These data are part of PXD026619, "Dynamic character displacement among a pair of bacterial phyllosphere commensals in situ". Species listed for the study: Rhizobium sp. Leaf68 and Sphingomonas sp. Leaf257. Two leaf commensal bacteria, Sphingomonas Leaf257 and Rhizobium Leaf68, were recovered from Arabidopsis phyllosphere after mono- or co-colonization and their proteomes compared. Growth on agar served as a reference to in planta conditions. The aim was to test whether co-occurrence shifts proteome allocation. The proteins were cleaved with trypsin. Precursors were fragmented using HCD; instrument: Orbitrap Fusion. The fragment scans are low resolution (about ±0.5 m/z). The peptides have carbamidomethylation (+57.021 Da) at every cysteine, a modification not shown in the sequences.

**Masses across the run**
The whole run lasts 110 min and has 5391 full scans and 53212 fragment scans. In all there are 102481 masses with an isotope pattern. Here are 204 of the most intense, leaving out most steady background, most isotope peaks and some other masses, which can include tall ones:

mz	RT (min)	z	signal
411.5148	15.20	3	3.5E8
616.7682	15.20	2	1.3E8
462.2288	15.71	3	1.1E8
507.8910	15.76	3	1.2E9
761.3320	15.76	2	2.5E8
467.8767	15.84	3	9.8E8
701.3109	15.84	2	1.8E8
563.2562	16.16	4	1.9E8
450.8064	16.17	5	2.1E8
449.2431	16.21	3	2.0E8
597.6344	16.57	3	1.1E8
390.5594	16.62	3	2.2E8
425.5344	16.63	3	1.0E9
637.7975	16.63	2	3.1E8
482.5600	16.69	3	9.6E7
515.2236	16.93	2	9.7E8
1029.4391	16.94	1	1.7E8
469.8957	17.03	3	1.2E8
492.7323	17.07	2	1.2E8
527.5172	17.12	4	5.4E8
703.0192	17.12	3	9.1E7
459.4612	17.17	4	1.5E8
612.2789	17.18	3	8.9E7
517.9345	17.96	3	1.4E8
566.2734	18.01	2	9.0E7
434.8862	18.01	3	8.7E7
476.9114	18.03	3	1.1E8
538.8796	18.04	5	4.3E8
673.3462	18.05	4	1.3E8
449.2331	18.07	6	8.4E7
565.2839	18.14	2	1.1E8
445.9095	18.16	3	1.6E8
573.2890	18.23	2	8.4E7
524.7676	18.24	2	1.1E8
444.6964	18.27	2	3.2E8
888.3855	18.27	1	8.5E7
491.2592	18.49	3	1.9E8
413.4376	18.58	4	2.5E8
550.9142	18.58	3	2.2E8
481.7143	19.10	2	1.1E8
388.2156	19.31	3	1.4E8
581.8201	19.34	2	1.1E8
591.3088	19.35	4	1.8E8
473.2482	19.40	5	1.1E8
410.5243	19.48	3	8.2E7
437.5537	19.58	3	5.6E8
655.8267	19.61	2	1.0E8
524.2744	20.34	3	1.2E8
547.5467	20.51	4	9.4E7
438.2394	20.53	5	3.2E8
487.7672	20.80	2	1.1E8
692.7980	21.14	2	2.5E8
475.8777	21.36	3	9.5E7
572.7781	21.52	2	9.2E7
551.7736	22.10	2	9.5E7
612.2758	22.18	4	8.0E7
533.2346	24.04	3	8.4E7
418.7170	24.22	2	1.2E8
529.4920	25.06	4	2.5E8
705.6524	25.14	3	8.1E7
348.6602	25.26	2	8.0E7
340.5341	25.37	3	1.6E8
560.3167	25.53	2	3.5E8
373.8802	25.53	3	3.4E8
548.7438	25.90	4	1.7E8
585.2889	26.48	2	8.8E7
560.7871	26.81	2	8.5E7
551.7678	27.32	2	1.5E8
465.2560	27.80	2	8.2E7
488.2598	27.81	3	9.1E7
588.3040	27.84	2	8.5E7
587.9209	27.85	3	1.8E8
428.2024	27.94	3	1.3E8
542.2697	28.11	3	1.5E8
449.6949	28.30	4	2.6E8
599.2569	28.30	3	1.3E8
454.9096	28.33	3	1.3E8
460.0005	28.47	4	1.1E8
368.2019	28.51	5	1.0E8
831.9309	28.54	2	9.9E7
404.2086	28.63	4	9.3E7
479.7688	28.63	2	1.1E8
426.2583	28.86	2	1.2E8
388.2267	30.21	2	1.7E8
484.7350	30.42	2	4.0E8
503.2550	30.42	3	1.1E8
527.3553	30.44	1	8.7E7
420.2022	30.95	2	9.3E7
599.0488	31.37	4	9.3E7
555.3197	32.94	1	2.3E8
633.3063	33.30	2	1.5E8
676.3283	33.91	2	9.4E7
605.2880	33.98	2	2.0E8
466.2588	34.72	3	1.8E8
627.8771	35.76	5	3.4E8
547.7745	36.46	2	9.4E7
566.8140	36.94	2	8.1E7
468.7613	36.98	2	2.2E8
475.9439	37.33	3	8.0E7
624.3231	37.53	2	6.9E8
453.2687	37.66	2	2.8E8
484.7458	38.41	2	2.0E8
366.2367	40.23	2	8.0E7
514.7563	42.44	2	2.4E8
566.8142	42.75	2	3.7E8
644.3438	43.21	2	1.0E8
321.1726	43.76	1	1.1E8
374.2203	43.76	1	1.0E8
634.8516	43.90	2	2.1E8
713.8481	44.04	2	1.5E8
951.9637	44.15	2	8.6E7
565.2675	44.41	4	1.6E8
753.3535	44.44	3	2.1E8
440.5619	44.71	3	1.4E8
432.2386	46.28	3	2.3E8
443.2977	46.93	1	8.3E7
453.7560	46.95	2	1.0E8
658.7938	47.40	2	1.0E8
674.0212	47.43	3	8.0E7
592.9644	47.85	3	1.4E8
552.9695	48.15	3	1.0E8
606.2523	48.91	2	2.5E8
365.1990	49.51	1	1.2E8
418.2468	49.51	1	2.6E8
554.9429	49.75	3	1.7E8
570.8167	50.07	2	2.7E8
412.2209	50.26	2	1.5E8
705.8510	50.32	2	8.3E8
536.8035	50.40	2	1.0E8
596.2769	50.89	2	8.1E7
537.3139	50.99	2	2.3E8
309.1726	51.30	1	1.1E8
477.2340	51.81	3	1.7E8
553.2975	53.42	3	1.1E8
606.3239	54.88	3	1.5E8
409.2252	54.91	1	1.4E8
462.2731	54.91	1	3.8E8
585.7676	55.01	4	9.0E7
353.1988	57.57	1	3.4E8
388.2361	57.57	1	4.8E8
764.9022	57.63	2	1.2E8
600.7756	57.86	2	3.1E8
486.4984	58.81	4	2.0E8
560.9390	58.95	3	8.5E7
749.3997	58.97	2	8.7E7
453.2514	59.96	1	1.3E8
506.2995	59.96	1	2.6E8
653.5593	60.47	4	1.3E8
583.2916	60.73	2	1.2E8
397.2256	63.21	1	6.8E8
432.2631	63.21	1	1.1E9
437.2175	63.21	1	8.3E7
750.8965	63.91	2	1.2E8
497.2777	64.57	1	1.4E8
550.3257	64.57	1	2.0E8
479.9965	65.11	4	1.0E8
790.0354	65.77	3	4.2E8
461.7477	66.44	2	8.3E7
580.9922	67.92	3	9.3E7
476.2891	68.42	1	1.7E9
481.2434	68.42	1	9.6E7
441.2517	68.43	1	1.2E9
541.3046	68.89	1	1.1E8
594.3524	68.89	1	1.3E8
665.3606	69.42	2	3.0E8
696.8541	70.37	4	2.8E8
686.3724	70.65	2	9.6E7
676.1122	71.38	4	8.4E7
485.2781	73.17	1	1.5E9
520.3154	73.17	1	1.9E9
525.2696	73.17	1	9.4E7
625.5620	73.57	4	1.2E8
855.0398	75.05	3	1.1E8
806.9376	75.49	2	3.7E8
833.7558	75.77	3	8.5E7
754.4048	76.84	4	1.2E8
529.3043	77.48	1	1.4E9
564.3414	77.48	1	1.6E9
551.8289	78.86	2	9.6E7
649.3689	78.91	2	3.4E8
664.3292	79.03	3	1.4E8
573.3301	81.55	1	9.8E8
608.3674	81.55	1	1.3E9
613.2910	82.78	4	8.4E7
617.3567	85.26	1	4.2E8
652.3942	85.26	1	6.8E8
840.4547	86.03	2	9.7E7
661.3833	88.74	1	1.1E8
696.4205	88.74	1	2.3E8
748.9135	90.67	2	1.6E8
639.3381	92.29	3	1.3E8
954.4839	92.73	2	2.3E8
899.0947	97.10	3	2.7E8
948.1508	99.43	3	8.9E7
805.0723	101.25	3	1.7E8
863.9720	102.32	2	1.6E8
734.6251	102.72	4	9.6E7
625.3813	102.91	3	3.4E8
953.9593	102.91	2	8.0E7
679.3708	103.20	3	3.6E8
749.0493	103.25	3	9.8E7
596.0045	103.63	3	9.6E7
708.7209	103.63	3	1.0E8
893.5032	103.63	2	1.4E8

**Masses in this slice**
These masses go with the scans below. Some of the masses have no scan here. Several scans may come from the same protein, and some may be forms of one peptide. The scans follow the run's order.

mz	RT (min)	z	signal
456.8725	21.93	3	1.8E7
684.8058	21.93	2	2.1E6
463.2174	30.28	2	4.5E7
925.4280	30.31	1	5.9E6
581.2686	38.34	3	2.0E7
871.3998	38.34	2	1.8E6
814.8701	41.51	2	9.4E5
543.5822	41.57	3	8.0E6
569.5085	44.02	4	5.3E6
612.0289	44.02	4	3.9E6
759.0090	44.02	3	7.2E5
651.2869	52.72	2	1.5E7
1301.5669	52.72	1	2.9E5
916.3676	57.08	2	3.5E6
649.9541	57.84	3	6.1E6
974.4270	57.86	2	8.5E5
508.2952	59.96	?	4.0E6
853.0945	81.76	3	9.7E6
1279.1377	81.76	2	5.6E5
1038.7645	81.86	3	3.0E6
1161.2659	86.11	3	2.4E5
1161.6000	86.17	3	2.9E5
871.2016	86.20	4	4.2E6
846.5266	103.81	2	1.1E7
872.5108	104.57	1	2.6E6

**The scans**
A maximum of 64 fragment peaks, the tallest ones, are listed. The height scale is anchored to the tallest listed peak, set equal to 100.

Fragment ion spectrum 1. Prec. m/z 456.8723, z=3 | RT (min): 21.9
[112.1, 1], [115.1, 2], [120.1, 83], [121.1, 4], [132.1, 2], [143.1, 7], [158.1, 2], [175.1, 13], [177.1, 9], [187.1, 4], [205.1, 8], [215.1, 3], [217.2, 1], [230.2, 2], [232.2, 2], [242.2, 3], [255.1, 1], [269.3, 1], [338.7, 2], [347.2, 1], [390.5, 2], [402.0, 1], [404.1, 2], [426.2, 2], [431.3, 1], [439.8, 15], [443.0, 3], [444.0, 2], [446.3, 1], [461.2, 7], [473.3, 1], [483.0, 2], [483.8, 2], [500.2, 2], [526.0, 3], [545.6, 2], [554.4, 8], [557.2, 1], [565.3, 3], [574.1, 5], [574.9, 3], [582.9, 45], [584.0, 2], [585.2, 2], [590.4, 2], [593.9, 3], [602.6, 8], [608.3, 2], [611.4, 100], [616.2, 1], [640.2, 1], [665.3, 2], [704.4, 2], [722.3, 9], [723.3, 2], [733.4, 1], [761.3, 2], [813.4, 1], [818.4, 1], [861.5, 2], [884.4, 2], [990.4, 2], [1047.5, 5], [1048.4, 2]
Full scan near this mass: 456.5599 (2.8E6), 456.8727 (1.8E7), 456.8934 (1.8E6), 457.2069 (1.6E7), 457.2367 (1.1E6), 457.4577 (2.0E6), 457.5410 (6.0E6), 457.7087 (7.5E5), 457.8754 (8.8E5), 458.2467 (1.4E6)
Likeliest peptide: FGGGGDRGGFGGGDR (prob. 99%)
Protein: Cold-shock protein (NS258_11310, A0A147J7E7, Sphingomonas sanguinis)
Peak assignments: y1+ 175.1 | y4+ 404.1 | y5+ 461.2 | y7+ 665.3 | y8+ 722.3 | y9++ 439.8 | y11++ 526.0 | y12++ 554.4 | y13++ 582.9 | y14++ 611.4 | b2+ 205.1 | b9+ 761.3 | y1-NH3+ 158.1 | b2-H2O+ 187.1 | a2+ 177.1 | imm F 120.1 | y8+ isotope 723.3

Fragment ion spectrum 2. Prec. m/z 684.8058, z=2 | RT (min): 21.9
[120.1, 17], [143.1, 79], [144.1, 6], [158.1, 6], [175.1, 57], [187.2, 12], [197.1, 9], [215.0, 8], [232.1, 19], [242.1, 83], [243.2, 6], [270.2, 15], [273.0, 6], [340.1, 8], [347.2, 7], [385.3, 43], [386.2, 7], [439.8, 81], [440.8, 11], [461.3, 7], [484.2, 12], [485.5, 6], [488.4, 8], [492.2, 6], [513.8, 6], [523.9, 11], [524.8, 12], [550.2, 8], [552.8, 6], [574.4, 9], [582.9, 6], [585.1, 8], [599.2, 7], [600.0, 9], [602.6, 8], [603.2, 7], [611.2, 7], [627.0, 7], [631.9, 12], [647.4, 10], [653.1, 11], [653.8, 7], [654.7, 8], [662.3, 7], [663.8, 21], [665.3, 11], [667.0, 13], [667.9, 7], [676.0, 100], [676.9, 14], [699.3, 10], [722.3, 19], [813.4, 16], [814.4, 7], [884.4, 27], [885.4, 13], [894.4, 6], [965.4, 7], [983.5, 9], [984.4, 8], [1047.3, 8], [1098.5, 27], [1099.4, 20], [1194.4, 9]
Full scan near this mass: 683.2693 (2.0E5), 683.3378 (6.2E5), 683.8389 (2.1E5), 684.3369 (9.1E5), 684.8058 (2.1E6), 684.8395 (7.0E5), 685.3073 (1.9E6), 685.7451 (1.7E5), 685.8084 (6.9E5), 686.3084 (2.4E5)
Same neutral mass as scan 1, in a different charge state and at about the same time. The peaks in common include scan 1's y1+, y5+, y7+, y8+, y9++, y13++ and y14++.
Likeliest peptide: FGGGGDRGGFGGGDR (prob. 99%)
Protein: Cold-shock protein (NS258_11310, A0A147J7E7, Sphingomonas sanguinis)
Peak assignments: y1+ 175.1 | y3+ 347.2 | y5+ 461.3 | y7+ 665.3 | y8+ 722.3 | y9++ 439.8 | y13++ 582.9 | y14++ 611.2 | b7+ 647.4 | b11+ 965.4 | b14+ 1194.4 | y1-NH3+ 158.1 | y2-NH3+ 273.0 | y10-H2O++ 488.4 | b2-H2O+ 187.2 | precursor-H2O++ 676.0

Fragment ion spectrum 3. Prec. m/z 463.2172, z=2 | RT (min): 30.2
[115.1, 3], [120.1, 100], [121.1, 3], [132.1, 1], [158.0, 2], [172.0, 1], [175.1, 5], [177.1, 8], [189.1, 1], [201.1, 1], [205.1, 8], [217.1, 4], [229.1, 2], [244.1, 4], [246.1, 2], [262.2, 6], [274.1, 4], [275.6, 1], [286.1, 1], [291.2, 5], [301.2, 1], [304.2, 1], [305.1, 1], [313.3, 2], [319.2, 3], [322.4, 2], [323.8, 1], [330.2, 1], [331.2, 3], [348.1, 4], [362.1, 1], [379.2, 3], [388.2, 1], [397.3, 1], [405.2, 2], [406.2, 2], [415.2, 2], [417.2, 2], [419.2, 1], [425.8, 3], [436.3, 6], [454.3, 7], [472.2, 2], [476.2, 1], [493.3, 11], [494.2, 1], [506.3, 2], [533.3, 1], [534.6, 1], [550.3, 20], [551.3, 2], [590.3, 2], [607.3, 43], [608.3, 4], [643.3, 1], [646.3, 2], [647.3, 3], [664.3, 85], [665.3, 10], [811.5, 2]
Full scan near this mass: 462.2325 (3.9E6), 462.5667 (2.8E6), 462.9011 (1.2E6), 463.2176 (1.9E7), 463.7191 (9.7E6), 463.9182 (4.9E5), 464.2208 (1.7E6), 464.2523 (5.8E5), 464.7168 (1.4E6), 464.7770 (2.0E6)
Likeliest peptide: GGFGGGGGGFR (prob. 99%)
Protein: Cold-shock protein (NS258_11310, A0A147J7E7, Sphingomonas sanguinis)
Peak assignments: y1+ 175.1 | y3+ 379.2 | y4+ 436.3 | y5+ 493.3 | y6+ 550.3 | y7+ 607.3 | y8+ 664.3 | y9++ 406.2 | b2+ 115.1 | b3+ 262.2 | b4+ 319.2 | y1-NH3+ 158.0 | y8-NH3+ 647.3 | b3-H2O+ 244.1 | b6-H2O+ 415.2 | b7-H2O+ 472.2 | a4+ 291.2 | precursor-H2O++ 454.3 | imm F 120.1 | y5+ isotope 494.2 | y6+ isotope 551.3 | y7+ isotope 608.3 | y8+ isotope 665.3

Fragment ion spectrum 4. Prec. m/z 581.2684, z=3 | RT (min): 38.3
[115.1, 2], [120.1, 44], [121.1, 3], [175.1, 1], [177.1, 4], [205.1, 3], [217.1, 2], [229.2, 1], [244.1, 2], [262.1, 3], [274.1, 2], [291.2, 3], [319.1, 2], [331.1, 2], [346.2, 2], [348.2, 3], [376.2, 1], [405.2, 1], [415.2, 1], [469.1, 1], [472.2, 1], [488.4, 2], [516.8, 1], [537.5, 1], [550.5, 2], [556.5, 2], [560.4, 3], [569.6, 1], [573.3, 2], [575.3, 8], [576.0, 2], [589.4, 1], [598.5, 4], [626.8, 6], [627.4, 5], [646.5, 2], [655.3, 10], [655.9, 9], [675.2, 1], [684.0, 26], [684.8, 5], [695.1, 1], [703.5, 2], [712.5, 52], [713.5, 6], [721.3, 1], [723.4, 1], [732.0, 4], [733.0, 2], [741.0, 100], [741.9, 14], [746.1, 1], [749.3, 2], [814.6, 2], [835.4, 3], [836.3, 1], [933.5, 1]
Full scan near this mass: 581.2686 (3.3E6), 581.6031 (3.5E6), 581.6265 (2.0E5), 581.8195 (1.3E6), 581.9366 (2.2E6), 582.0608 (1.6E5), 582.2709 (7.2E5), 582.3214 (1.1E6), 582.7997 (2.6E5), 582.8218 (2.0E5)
Likeliest peptide: GGFGGGGGGFRGGGGGGFGGGR (prob. 99%)
Protein: Cold-shock protein (NS258_11310, A0A147J7E7, Sphingomonas sanguinis)
Peak assignments: y4+ 346.2 | y11+ 835.4 | y14++ 598.5 | y15++ 626.8 | y16++ 655.3 | y17++ 684.0 | y18++ 712.5 | y19++ 741.0 | b3+ 262.1 | b4+ 319.1 | a4+ 291.2 | a5+ 348.2 | precursor-H2O+++ 575.3 | imm F 120.1 | y11+ isotope 836.3

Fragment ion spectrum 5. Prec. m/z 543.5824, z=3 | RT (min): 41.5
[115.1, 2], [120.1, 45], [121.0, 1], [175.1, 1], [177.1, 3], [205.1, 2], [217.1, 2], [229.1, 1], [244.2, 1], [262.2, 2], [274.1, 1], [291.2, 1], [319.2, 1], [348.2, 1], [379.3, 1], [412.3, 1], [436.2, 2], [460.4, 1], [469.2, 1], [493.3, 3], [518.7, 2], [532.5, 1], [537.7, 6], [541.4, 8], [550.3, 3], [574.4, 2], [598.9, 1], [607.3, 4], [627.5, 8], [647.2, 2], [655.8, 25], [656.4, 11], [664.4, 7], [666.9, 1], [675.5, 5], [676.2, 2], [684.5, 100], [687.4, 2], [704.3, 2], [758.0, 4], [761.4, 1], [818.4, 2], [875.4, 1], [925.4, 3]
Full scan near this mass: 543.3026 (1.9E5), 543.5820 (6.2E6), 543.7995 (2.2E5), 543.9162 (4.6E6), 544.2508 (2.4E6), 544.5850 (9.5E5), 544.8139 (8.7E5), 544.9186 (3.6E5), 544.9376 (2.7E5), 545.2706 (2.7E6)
Against scan 3, the neutral mass is about 703.31 Da heavier. Recurring here: scan 3's b2+, y4+, y5+, y6+, y7+ and y8+. Shifted by that mass, divided by the ion's charge: scan 3's y9++ to 758.0 (y17++ here).
Likeliest peptide: GGFGGGDRGGFGGGGGGFR (prob. 99%)
Protein: Cold-shock protein (NS258_11310, A0A147J7E7, Sphingomonas sanguinis)
Peak assignments: y4+ 436.2 | y5+ 493.3 | y6+ 550.3 | y7+ 607.3 | y8+ 664.4 | y11+ 925.4 | y12++ 541.4 | y14++ 627.5 | y15++ 655.8 | y16++ 684.5 | y17++ 758.0 | b2+ 115.1 | b9+ 761.4 | b10+ 818.4 | y16-H2O++ 675.5 | precursor-H2O+++ 537.7 | imm F 120.1

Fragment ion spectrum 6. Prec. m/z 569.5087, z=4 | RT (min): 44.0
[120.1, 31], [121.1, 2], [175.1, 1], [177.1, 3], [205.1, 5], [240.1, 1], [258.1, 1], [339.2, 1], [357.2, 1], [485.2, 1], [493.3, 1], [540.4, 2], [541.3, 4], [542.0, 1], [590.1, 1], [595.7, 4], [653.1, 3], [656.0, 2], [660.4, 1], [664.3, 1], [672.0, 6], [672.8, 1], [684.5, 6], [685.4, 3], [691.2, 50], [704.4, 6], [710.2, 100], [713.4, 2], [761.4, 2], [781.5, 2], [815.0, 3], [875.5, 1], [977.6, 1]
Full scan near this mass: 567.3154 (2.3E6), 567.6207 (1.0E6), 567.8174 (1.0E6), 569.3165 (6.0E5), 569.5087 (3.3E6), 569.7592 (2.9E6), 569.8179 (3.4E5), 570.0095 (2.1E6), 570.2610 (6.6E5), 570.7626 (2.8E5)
Against scan 5, this peptide measures about 646.28 Da heavier. The peaks in common include that scan's y12++ and y16++. Shifted by that mass: that scan's b2+ to 761.4 (b9+ here).
Likeliest peptide: FGGGGDRGGFGGGDRGGFGGGGGGFR (prob. 99%)
Protein: Cold-shock protein (NS258_11310, A0A147J7E7, Sphingomonas sanguinis)
Peak assignments: y12++ 541.3 | y16++ 684.5 | y19++ 815.0 | y20+++ 595.7 | y22+++ 653.1 | y23+++ 672.0 | y24+++ 691.2 | y25+++ 710.2 | b2+ 205.1 | b9+ 761.4 | b13++ 540.4 | a2+ 177.1 | imm F 120.1

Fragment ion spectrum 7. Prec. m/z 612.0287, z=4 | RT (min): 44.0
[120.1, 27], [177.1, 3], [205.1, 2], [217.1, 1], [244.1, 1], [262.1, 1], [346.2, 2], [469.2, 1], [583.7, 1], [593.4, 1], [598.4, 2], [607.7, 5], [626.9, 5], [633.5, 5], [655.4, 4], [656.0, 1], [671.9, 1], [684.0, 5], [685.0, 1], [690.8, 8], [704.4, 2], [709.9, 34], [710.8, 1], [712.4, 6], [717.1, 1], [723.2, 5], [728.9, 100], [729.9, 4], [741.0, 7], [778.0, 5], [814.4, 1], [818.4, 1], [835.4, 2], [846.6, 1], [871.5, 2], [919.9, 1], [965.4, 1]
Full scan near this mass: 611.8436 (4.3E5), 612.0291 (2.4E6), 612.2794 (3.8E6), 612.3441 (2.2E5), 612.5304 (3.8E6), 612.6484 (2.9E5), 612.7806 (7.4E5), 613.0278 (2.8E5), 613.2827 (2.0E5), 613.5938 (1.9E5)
Compared with scan 4, this peptide measures about 703.30 Da heavier. Shared peaks include that scan's y4+, y14++, y15++, y16++, y17++, y18++ and y19++.
Likeliest peptide: GGFGGGDRGGFGGGGGGFRGGGGGGFGGGR (prob. 99%)
Protein: Cold-shock protein (NS258_11310, A0A147J7E7, Sphingomonas sanguinis)
Peak assignments: y4+ 346.2 | y14++ 598.4 | y15++ 626.9 | y16++ 655.4 | y17++ 684.0 | y18++ 712.4 | y19++ 741.0 | y23+++ 633.5 | y25+++ 690.8 | y26+++ 709.9 | y27+++ 728.9 | y28+++ 778.0 | imm F 120.1

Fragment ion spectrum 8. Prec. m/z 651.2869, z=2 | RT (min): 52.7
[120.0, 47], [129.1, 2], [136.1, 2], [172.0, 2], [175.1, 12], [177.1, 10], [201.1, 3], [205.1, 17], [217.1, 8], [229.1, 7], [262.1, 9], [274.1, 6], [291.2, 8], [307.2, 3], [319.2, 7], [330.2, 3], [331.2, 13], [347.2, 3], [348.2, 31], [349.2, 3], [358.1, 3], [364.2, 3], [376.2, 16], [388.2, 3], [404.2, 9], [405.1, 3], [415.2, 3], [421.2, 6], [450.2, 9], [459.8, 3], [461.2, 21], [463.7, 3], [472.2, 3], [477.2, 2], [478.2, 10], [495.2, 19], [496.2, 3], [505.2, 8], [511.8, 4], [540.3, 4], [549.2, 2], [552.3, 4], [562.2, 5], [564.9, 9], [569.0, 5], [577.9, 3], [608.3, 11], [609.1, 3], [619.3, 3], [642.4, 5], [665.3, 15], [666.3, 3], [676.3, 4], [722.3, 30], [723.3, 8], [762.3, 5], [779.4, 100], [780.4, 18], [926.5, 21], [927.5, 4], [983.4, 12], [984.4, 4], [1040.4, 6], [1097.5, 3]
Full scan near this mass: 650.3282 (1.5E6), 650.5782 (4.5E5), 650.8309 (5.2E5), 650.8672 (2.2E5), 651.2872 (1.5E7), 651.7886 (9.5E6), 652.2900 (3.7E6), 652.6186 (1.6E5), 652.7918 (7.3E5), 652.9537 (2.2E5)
Likeliest peptide: FGGGGFGGGFGGGDR (prob. 99%)
Protein: Cold-shock protein (NS258_11310, A0A147J7E7, Sphingomonas sanguinis)
Peak assignments: y1+ 175.1 | y3+ 347.2 | y4+ 404.2 | y5+ 461.2 | y6+ 608.3 | y7+ 665.3 | y8+ 722.3 | y9+ 779.4 | y10+ 926.5 | y11+ 983.4 | y12+ 1040.4 | y13+ 1097.5 | y14++ 577.9 | b2+ 205.1 | b3+ 262.1 | b4+ 319.2 | b5+ 376.2 | y3-NH3+ 330.2 | y9-NH3+ 762.3 | b5-H2O+ 358.1 | b6-H2O+ 505.2 | b7-H2O+ 562.2 | b8-H2O+ 619.3 | b9-H2O+ 676.3 | a2+ 177.1 | a4+ 291.2 | a5+ 348.2 | a6+ 495.2 | a7+ 552.3 | precursor-H2O++ 642.4 | y4+ isotope 405.1 | y6+ isotope 609.1 | y8+ isotope 723.3 | y9+ isotope 780.4

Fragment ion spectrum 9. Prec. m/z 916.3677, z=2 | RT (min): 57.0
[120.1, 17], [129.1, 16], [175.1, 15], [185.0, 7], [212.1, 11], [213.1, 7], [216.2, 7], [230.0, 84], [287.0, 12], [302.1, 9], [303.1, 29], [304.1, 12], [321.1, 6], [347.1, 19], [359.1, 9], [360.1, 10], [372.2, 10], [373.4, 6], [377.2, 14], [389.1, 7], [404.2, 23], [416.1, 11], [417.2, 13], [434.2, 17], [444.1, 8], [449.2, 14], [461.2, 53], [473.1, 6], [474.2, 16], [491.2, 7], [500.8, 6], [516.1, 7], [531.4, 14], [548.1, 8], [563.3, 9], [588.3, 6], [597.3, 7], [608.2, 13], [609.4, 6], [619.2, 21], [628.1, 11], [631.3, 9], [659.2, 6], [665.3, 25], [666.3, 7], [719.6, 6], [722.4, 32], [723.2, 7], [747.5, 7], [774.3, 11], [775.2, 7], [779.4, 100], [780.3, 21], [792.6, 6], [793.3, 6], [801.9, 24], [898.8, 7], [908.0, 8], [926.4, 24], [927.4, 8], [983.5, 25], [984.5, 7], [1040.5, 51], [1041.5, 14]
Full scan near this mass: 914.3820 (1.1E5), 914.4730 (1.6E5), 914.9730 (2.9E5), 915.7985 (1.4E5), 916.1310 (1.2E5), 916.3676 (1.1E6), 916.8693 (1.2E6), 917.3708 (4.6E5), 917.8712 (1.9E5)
Likeliest peptide: DNFGGGDEGGFGGGFGGGDR (prob. 99%)
Protein: Cold-shock protein (NS258_11310, A0A147J7E7, Sphingomonas sanguinis)
Peak assignments: y1+ 175.1 | y3+ 347.1 | y4+ 404.2 | y5+ 461.2 | y6+ 608.2 | y7+ 665.3 | y8+ 722.4 | y9+ 779.4 | y10+ 926.4 | y11+ 983.5 | y12+ 1040.5 | y18++ 801.9 | b2+ 230.0 | b3+ 377.2 | b4+ 434.2 | b5+ 491.2 | b6+ 548.1 | y5-NH3+ 444.1 | b2-H2O+ 212.1 | b3-H2O+ 359.1 | b3-NH3+ 360.1 | b4-H2O+ 416.1 | b4-NH3+ 417.2 | b5-H2O+ 473.1 | b5-NH3+ 474.2 | b8-H2O+ 774.3 | imm F 120.1 | y6+ isotope 609.4 | y7+ isotope 666.3 | y8+ isotope 723.2 | y9+ isotope 780.3 | y10+ isotope 927.4 | y11+ isotope 984.5 | y12+ isotope 1041.5

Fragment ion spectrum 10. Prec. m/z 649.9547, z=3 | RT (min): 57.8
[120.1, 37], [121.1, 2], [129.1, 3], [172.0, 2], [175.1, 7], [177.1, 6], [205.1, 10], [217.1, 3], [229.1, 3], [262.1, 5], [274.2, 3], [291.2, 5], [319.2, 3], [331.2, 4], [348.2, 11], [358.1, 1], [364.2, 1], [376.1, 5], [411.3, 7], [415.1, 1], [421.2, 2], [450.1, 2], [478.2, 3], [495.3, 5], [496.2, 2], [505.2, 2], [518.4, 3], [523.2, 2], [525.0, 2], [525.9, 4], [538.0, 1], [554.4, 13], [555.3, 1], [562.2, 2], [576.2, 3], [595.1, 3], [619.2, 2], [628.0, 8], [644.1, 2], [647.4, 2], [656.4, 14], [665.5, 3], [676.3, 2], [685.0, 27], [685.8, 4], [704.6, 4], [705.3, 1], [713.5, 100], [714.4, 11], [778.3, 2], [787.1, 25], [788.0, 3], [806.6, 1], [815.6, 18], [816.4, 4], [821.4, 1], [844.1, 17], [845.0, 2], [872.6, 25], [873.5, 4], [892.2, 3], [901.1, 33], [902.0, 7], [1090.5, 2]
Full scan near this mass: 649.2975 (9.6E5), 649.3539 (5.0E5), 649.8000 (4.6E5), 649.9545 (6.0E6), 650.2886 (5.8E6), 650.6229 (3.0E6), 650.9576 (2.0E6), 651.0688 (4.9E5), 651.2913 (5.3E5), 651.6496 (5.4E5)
Against scan 8, this peptide measures about 646.28 Da heavier. The peaks in common include that scan's b2+, b3+, b4+, b5+ and y1+. Shifted by that mass, divided by the ion's charge: scan 8's y14++ to 901.1 (y21++ here).
Likeliest peptide: FGGGGFGGGFGGGDRFGGGGDR (prob. 99%)
Protein: Cold-shock protein (NS258_11310, A0A147J7E7, Sphingomonas sanguinis)
Peak assignments: y1+ 175.1 | y6+ 518.4 | y7+ 665.5 | y8++ 411.3 | y11++ 525.9 | y12++ 554.4 | y13++ 628.0 | y14++ 656.4 | y15++ 685.0 | y16++ 713.5 | y17++ 787.1 | y18++ 815.6 | y19++ 844.1 | y20++ 872.6 | y21++ 901.1 | b2+ 205.1 | b3+ 262.1 | b4+ 319.2 | b5+ 376.1 | b12++ 478.2 | a2+ 177.1 | precursor-H2O+++ 644.1 | imm F 120.1

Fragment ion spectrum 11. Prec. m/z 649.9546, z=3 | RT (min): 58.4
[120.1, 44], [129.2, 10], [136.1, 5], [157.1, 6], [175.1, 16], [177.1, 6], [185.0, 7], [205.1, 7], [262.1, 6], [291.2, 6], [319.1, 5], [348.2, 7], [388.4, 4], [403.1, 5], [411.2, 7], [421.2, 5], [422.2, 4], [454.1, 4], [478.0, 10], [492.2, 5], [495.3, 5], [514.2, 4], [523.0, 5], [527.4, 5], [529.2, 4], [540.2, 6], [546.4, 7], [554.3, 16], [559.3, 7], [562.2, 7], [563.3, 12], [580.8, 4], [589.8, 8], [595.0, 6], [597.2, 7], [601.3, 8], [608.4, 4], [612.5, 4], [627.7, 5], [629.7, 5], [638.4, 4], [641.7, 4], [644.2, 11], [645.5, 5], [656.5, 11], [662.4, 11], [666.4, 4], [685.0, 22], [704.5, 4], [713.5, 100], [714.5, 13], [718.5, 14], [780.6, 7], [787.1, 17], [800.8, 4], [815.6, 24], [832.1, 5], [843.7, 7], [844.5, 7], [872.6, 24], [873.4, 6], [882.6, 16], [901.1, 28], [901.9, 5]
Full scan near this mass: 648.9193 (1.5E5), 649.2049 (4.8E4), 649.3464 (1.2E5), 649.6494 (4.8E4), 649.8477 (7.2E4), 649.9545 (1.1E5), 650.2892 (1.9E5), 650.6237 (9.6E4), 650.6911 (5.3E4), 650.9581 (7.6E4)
The same precursor as scan 10. Shared peaks include that scan's y12++, y14++, y15++, y16++, y17++, y18++, y20++ and y21++.
Likeliest peptide: FGGGGFGGGFGGGDRFGGGGDR (prob. 99%)
Protein: Cold-shock protein (NS258_11310, A0A147J7E7, Sphingomonas sanguinis)
Peak assignments: y1+ 175.1 | y12++ 554.3 | y14++ 656.5 | y15++ 685.0 | y16++ 713.5 | y17++ 787.1 | y18++ 815.6 | y20++ 872.6 | y21++ 901.1 | b2+ 205.1 | b3+ 262.1 | b4+ 319.1 | a2+ 177.1 | y19+++ or b7-NH3+ 563.3 | precursor-H2O+++ 644.2 | imm F 120.1

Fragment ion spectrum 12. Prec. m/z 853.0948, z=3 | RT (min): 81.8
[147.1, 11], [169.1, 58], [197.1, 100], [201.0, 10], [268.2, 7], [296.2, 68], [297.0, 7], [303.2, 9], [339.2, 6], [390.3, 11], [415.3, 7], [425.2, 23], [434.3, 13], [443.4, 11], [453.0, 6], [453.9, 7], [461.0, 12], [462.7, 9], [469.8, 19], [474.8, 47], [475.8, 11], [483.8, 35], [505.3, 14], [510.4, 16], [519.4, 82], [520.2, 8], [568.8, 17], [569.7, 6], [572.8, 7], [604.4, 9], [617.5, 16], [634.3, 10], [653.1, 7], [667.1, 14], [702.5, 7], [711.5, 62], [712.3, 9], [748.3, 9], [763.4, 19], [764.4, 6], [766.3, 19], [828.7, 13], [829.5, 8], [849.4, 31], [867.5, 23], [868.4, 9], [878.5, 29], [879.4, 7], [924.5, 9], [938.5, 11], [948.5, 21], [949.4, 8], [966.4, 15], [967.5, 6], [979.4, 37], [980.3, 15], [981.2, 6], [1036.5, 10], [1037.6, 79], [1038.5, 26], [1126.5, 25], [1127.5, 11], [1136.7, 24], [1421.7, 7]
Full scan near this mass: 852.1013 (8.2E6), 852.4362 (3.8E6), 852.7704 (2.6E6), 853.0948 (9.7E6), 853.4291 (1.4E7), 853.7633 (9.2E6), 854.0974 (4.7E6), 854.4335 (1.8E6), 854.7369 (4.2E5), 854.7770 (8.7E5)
Likeliest peptide: IGEHETVTVAVPVVFTDEDESGVK (prob. 99%)
Protein: Large ribosomal subunit protein bL25 (rplY, A0A147HRU2, Sphingomonas sanguinis) (or a close relative)
Peak assignments: y1+ 147.1 | y3+ 303.2 | y4+ 390.3 | y5+ 519.4 | y6+ 634.3 | y7+ 763.4 | y8+ 878.5 | y9+ 979.4 | y10+ 1126.5 | y13+ 1421.7 | y13++ 711.5 | b7+ 766.3 | b8+ 867.5 | b8++ 434.3 | b9+ 966.4 | b9++ 483.8 | b10+ 1037.6 | b11+ 1136.7 | b11++ 568.8 | b12++ 617.5 | b13++ 667.1 | y13-H2O++ 702.5 | b7-H2O+ 748.3 | b8-H2O+ 849.4 | b9-H2O+ 948.5 | a9+ 938.5 | y5+ isotope 520.2 | y7+ isotope 764.4 | b8+ isotope 868.4 | y8+ isotope 879.4 | b9-H2O+ isotope 949.4 | b9+ isotope 967.5 | y9+ isotope 980.3 | b10+ isotope 1038.5 | y10+ isotope 1127.5

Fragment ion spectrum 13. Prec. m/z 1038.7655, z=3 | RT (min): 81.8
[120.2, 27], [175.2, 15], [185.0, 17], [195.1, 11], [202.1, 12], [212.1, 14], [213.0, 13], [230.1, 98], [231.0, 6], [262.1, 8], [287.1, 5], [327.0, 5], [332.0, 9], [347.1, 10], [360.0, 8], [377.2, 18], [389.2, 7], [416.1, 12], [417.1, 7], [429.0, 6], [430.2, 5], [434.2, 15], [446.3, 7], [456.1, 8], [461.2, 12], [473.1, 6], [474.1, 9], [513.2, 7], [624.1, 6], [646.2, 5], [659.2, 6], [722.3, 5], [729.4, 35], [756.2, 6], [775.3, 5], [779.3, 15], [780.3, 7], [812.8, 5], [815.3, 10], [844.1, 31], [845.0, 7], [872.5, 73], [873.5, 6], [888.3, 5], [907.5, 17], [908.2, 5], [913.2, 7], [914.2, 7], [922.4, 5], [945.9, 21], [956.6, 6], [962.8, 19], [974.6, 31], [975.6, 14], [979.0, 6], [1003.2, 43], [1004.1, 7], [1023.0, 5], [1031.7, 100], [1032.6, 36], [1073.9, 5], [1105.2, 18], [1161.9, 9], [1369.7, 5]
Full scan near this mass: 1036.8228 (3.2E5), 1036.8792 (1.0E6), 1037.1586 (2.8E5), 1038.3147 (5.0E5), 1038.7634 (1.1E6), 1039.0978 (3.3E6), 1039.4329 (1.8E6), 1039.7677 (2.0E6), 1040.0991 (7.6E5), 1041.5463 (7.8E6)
Against scan 9, the neutral mass is about 1282.55 Da heavier. Recurring here: scan 9's b2+, b3+, b4+, y1+, y3+, y5+, y8+ and y9+.
Likeliest peptide: DNFGGGDEGGFGGGFGGGDRFGGGGFGGGFGGGDR (prob. 99%)
Protein: Cold-shock protein (NS258_11310, A0A147J7E7, Sphingomonas sanguinis)
Peak assignments: y1+ 175.2 | y3+ 347.1 | y5+ 461.2 | y8+ 722.3 | y9+ 779.3 | y16++ 729.4 | y18++ 815.3 | y19++ 844.1 | y20++ 872.5 | y21++ 945.9 | y22++ 974.6 | y23++ 1003.2 | y24++ 1031.7 | y25++ 1105.2 | y27++ 1161.9 | y32++ 1369.7 | b2+ 230.1 | b3+ 377.2 | b4+ 434.2 | b20++ 907.5 | b2-H2O+ 212.1 | b3-NH3+ 360.0 | b4-H2O+ 416.1 | b5-H2O+ 473.1 | b5-NH3+ 474.1 | b7-NH3+ 646.2 | b10-H2O+ 888.3 | a2+ 202.1 | imm F 120.2 | y9+ isotope 780.3

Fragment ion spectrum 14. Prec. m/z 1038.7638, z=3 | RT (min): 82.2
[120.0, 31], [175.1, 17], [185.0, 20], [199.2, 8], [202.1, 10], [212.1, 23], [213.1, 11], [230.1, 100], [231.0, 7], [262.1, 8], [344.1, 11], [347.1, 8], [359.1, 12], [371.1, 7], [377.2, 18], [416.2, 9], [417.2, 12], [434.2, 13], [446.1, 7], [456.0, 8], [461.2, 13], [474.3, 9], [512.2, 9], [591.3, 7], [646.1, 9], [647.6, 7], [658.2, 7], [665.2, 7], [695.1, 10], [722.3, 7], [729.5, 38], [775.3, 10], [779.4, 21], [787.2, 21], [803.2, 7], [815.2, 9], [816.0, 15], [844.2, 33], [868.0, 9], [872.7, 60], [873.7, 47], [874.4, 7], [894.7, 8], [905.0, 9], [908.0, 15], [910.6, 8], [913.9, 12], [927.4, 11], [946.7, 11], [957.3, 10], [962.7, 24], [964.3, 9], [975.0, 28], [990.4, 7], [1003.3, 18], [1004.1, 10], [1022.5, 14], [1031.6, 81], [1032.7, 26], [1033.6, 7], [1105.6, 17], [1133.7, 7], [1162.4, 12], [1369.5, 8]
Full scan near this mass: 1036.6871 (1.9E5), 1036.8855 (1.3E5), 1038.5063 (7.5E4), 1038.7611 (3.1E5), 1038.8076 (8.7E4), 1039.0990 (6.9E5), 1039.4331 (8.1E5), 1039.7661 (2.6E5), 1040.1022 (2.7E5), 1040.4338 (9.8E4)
Same precursor as scan 13 and at about the same time. Recurring here: that scan's y8+, y9+, y16++, y19++, y20++, y23++, y24++ and y32++.
Likeliest peptide: DNFGGGDEGGFGGGFGGGDRFGGGGFGGGFGGGDR (prob. 99%)
Protein: Cold-shock protein (NS258_11310, A0A147J7E7, Sphingomonas sanguinis)
Peak assignments: y1+ 175.1 | y3+ 347.1 | y5+ 461.2 | y7+ 665.2 | y8+ 722.3 | y9+ 779.4 | y16++ 729.5 | y17++ 787.2 | y19++ 844.2 | y20++ 872.7 | y23++ 1003.3 | y24++ 1031.6 | y26++ 1133.7 | y27++ 1162.4 | y31+++ 894.7 | y32++ 1369.5 | y33+++ 962.7 | b2+ 230.1 | b3+ 377.2 | b4+ 434.2 | y6-NH3+ 591.3 | b2-H2O+ 212.1 | b3-H2O+ 359.1 | b4-H2O+ 416.2 | b4-NH3+ 417.2 | b7-NH3+ 646.1 | a2+ 202.1 | b8-NH3+ or y27+++ 775.3 | y24-H2O++ or y12-H2O+ 1022.5 | imm F 120.0

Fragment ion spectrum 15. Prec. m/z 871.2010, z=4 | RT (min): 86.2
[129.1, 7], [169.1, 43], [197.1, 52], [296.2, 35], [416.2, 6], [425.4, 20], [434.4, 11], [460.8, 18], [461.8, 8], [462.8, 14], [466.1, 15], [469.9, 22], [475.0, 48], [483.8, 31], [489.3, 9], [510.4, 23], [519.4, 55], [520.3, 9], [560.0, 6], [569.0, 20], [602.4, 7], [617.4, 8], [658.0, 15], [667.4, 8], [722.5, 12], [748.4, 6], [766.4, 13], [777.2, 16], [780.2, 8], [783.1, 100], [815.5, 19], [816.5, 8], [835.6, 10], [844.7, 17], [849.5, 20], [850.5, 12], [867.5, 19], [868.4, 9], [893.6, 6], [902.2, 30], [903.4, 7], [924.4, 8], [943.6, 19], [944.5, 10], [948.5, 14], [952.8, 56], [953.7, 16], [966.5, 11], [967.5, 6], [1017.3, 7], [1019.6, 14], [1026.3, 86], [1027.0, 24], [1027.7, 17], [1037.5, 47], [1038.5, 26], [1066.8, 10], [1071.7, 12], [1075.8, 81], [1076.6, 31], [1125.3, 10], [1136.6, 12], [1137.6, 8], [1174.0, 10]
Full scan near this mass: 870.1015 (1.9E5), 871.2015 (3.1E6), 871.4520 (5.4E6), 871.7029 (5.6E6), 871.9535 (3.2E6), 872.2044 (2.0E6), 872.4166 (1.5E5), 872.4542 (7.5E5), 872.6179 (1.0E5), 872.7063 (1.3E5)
Against scan 12, this peptide measures about 924.51 Da heavier. The peaks in common include that scan's b8+, b8++, b9+, b9++, b10+, b11+, b11++ and b12++. Moved by the same mass, divided by the ion's charge: scan 12's y1+ to 1071.7 (y10+ here), y13++ to 1174.0 (y22++ here).
Likeliest peptide: IGEHETVTVAVPVVFTDEDESGVKQGGVLNVTR (prob. 99%)
Protein: Large ribosomal subunit protein bL25 (rplY, A0A147HRU2, Sphingomonas sanguinis) (or a close relative)
Peak assignments: y4+ 489.3 | y5+ 602.4 | y8+ 815.5 | y9+ 943.6 | y10+ 1071.7 | y14++ 722.5 | y15++ 780.2 | y16++ 844.7 | y17++ 902.2 | y18++ 952.8 | y19++ 1026.3 | y20++ 1075.8 | y21++ 1125.3 | y22++ 1174.0 | y22+++ 783.1 | b6+ 667.4 | b7+ 766.4 | b8+ 867.5 | b8++ 434.4 | b9+ 966.5 | b9++ 483.8 | b10+ 1037.5 | b10++ 519.4 | b11+ 1136.6 | b11++ 569.0 | b12++ 617.4 | y16-H2O++ 835.6 | y20-H2O++ 1066.8 | b7-H2O+ 748.4 | b8-H2O+ 849.5 | b9-H2O+ 948.5 | b10-H2O+ 1019.6 | y13++ or b13-H2O++ 658.0 | y8+ isotope 816.5 | b8-H2O+ isotope 850.5 | b8+ isotope 868.4 | y9+ isotope 944.5 | b9+ isotope 967.5 | b10+ isotope 1038.5 | b11+ isotope 1137.6

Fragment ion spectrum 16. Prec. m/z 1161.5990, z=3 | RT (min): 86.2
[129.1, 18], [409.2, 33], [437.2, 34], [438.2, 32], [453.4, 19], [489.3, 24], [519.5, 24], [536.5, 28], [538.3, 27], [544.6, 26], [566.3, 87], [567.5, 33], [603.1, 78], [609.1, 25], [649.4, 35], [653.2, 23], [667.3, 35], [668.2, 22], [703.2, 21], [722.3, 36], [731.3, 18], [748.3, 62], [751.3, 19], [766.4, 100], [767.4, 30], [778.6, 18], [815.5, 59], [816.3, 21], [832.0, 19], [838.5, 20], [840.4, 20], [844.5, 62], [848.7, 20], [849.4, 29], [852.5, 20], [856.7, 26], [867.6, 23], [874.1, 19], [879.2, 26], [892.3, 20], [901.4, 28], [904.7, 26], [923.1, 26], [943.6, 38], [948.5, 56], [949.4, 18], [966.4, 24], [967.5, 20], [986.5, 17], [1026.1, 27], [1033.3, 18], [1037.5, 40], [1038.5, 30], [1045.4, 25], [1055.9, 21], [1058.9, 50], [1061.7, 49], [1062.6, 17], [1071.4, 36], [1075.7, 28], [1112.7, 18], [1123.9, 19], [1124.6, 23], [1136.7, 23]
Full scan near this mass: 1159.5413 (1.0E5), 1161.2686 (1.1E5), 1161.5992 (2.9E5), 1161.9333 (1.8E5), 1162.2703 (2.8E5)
Likeliest peptide: IGEHETVTVAVPVVFTDEDESGVKQGGVLNVTR selected as M+1 (prob. 99%)
Protein: Large ribosomal subunit protein bL25 (rplY, A0A147HRU2, Sphingomonas sanguinis) (or a close relative)
Peak assignments: y4+ 489.3 | y8+ 815.5 | y9+ 943.6 | y10++ 536.5 | y16++ 844.5 | y19++ 1026.1 | y30+++ 1061.7 | y32+++ 1123.9 | b4+ 437.2 | b5+ 566.3 | b6+ 667.3 | b7+ 766.4 | b9+ 966.4 | b10+ 1037.5 | b10++ 519.5 | b11+ 1136.7 | b16++ 840.4 | b8-H2O+ 849.4 | b9-H2O+ 948.5 | a5+ 538.3 | y20++ or b20-H2O++ 1075.7 | b7+ isotope 767.4 | b9-H2O+ isotope 949.4 | b10+ isotope 1038.5

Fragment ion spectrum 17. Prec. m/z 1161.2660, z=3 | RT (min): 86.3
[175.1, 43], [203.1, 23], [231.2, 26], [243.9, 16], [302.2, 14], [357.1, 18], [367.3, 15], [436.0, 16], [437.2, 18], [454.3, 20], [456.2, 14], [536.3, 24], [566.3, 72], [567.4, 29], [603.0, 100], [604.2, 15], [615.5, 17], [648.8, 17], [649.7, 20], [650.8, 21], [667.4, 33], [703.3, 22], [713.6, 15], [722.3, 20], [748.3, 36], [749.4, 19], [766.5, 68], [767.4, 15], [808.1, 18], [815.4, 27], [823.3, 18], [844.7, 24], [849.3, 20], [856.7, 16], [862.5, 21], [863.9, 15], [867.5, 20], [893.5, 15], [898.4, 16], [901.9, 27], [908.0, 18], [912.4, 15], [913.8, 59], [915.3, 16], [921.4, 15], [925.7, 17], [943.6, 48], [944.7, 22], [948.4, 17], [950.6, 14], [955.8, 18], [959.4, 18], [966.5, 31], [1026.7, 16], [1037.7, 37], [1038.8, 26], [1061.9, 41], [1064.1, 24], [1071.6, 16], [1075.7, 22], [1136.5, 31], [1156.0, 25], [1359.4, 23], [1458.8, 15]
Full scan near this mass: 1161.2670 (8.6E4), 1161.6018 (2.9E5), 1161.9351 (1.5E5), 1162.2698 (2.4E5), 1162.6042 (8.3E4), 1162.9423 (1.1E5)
Same neutral mass as scan 15, in a different charge state and at about the same time. Recurring here: that scan's b9+, b10+, b11+, y8+, y9+, y10+, y16++ and y17++.
Likeliest peptide: IGEHETVTVAVPVVFTDEDESGVKQGGVLNVTR (prob. 99%)
Protein: Large ribosomal subunit protein bL25 (rplY, A0A147HRU2, Sphingomonas sanguinis) (or a close relative)
Peak assignments: y1+ 175.1 | y8+ 815.4 | y9+ 943.6 | y10+ 1071.6 | y16++ 844.7 | y17++ 901.9 | y28++ 1458.8 | y30+++ 1061.9 | b4+ 437.2 | b5+ 566.3 | b6+ 667.4 | b7+ 766.5 | b8+ 867.5 | b9+ 966.5 | b10+ 1037.7 | b11+ 1136.5 | b17++ 898.4 | b7-H2O+ 748.3 | b9-H2O+ 948.4 | y20++ or b20-H2O++ 1075.7 | b5+ isotope 567.4 | b7-H2O+ isotope 749.4 | b7+ isotope 767.4 | y9+ isotope 944.7 | b10+ isotope 1038.8

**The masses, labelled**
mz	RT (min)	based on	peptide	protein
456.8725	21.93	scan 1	FGGGGDRGGFGGGDR	Cold-shock protein (A0A147J7E7)
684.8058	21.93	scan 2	FGGGGDRGGFGGGDR	Cold-shock protein (A0A147J7E7)
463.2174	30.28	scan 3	GGFGGGGGGFR	Cold-shock protein (A0A147J7E7)
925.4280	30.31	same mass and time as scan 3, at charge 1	GGFGGGGGGFR	Cold-shock protein (A0A147J7E7)
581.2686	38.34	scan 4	GGFGGGGGGFRGGGGGGFGGGR	Cold-shock protein (A0A147J7E7)
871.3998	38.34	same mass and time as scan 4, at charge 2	GGFGGGGGGFRGGGGGGFGGGR	Cold-shock protein (A0A147J7E7)
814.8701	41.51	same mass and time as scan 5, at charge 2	GGFGGGDRGGFGGGGGGFR	Cold-shock protein (A0A147J7E7)
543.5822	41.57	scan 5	GGFGGGDRGGFGGGGGGFR	Cold-shock protein (A0A147J7E7)
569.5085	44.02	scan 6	FGGGGDRGGFGGGDRGGFGGGGGGFR	Cold-shock protein (A0A147J7E7)
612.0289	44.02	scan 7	GGFGGGDRGGFGGGGGGFRGGGGGGFGGGR	Cold-shock protein (A0A147J7E7)
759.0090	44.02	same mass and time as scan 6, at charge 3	FGGGGDRGGFGGGDRGGFGGGGGGFR	Cold-shock protein (A0A147J7E7)
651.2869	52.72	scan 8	FGGGGFGGGFGGGDR	Cold-shock protein (A0A147J7E7)
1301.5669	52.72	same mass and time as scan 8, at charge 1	FGGGGFGGGFGGGDR	Cold-shock protein (A0A147J7E7)
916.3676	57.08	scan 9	DNFGGGDEGGFGGGFGGGDR	Cold-shock protein (A0A147J7E7)
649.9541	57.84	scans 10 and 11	FGGGGFGGGFGGGDRFGGGGDR	Cold-shock protein (A0A147J7E7)
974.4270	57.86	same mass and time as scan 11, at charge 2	FGGGGFGGGFGGGDRFGGGGDR	Cold-shock protein (A0A147J7E7)
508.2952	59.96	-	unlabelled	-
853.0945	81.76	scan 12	IGEHETVTVAVPVVFTDEDESGVK	rplY (or a close relative)
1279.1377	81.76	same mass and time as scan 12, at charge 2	IGEHETVTVAVPVVFTDEDESGVK	rplY (or a close relative)
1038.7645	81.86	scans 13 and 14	DNFGGGDEGGFGGGFGGGDRFGGGGFGGGFGGGDR	Cold-shock protein (A0A147J7E7)
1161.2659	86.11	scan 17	IGEHETVTVAVPVVFTDEDESGVKQGGVLNVTR	rplY (or a close relative)
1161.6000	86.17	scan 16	IGEHETVTVAVPVVFTDEDESGVKQGGVLNVTR selected as M+1	rplY (or a close relative)
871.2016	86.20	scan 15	IGEHETVTVAVPVVFTDEDESGVKQGGVLNVTR	rplY (or a close relative)
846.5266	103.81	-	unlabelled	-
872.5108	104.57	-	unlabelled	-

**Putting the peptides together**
- Scans 1, 2, 3, 4, 5, 6, 7, 8, 9, 10, 11, 13 and 14: 10 peptides of Cold-shock protein (NS258_11310, A0A147J7E7, Sphingomonas sanguinis). These scans cover residues 20-91 of its 282 residues.
- Scans 12, 15, 16 and 17: 2 peptides of Large ribosomal subunit protein bL25 (rplY, A0A147HRU2, Sphingomonas sanguinis). These scans cover residues 93-125 of its 207 residues. Each could also come from a close relative.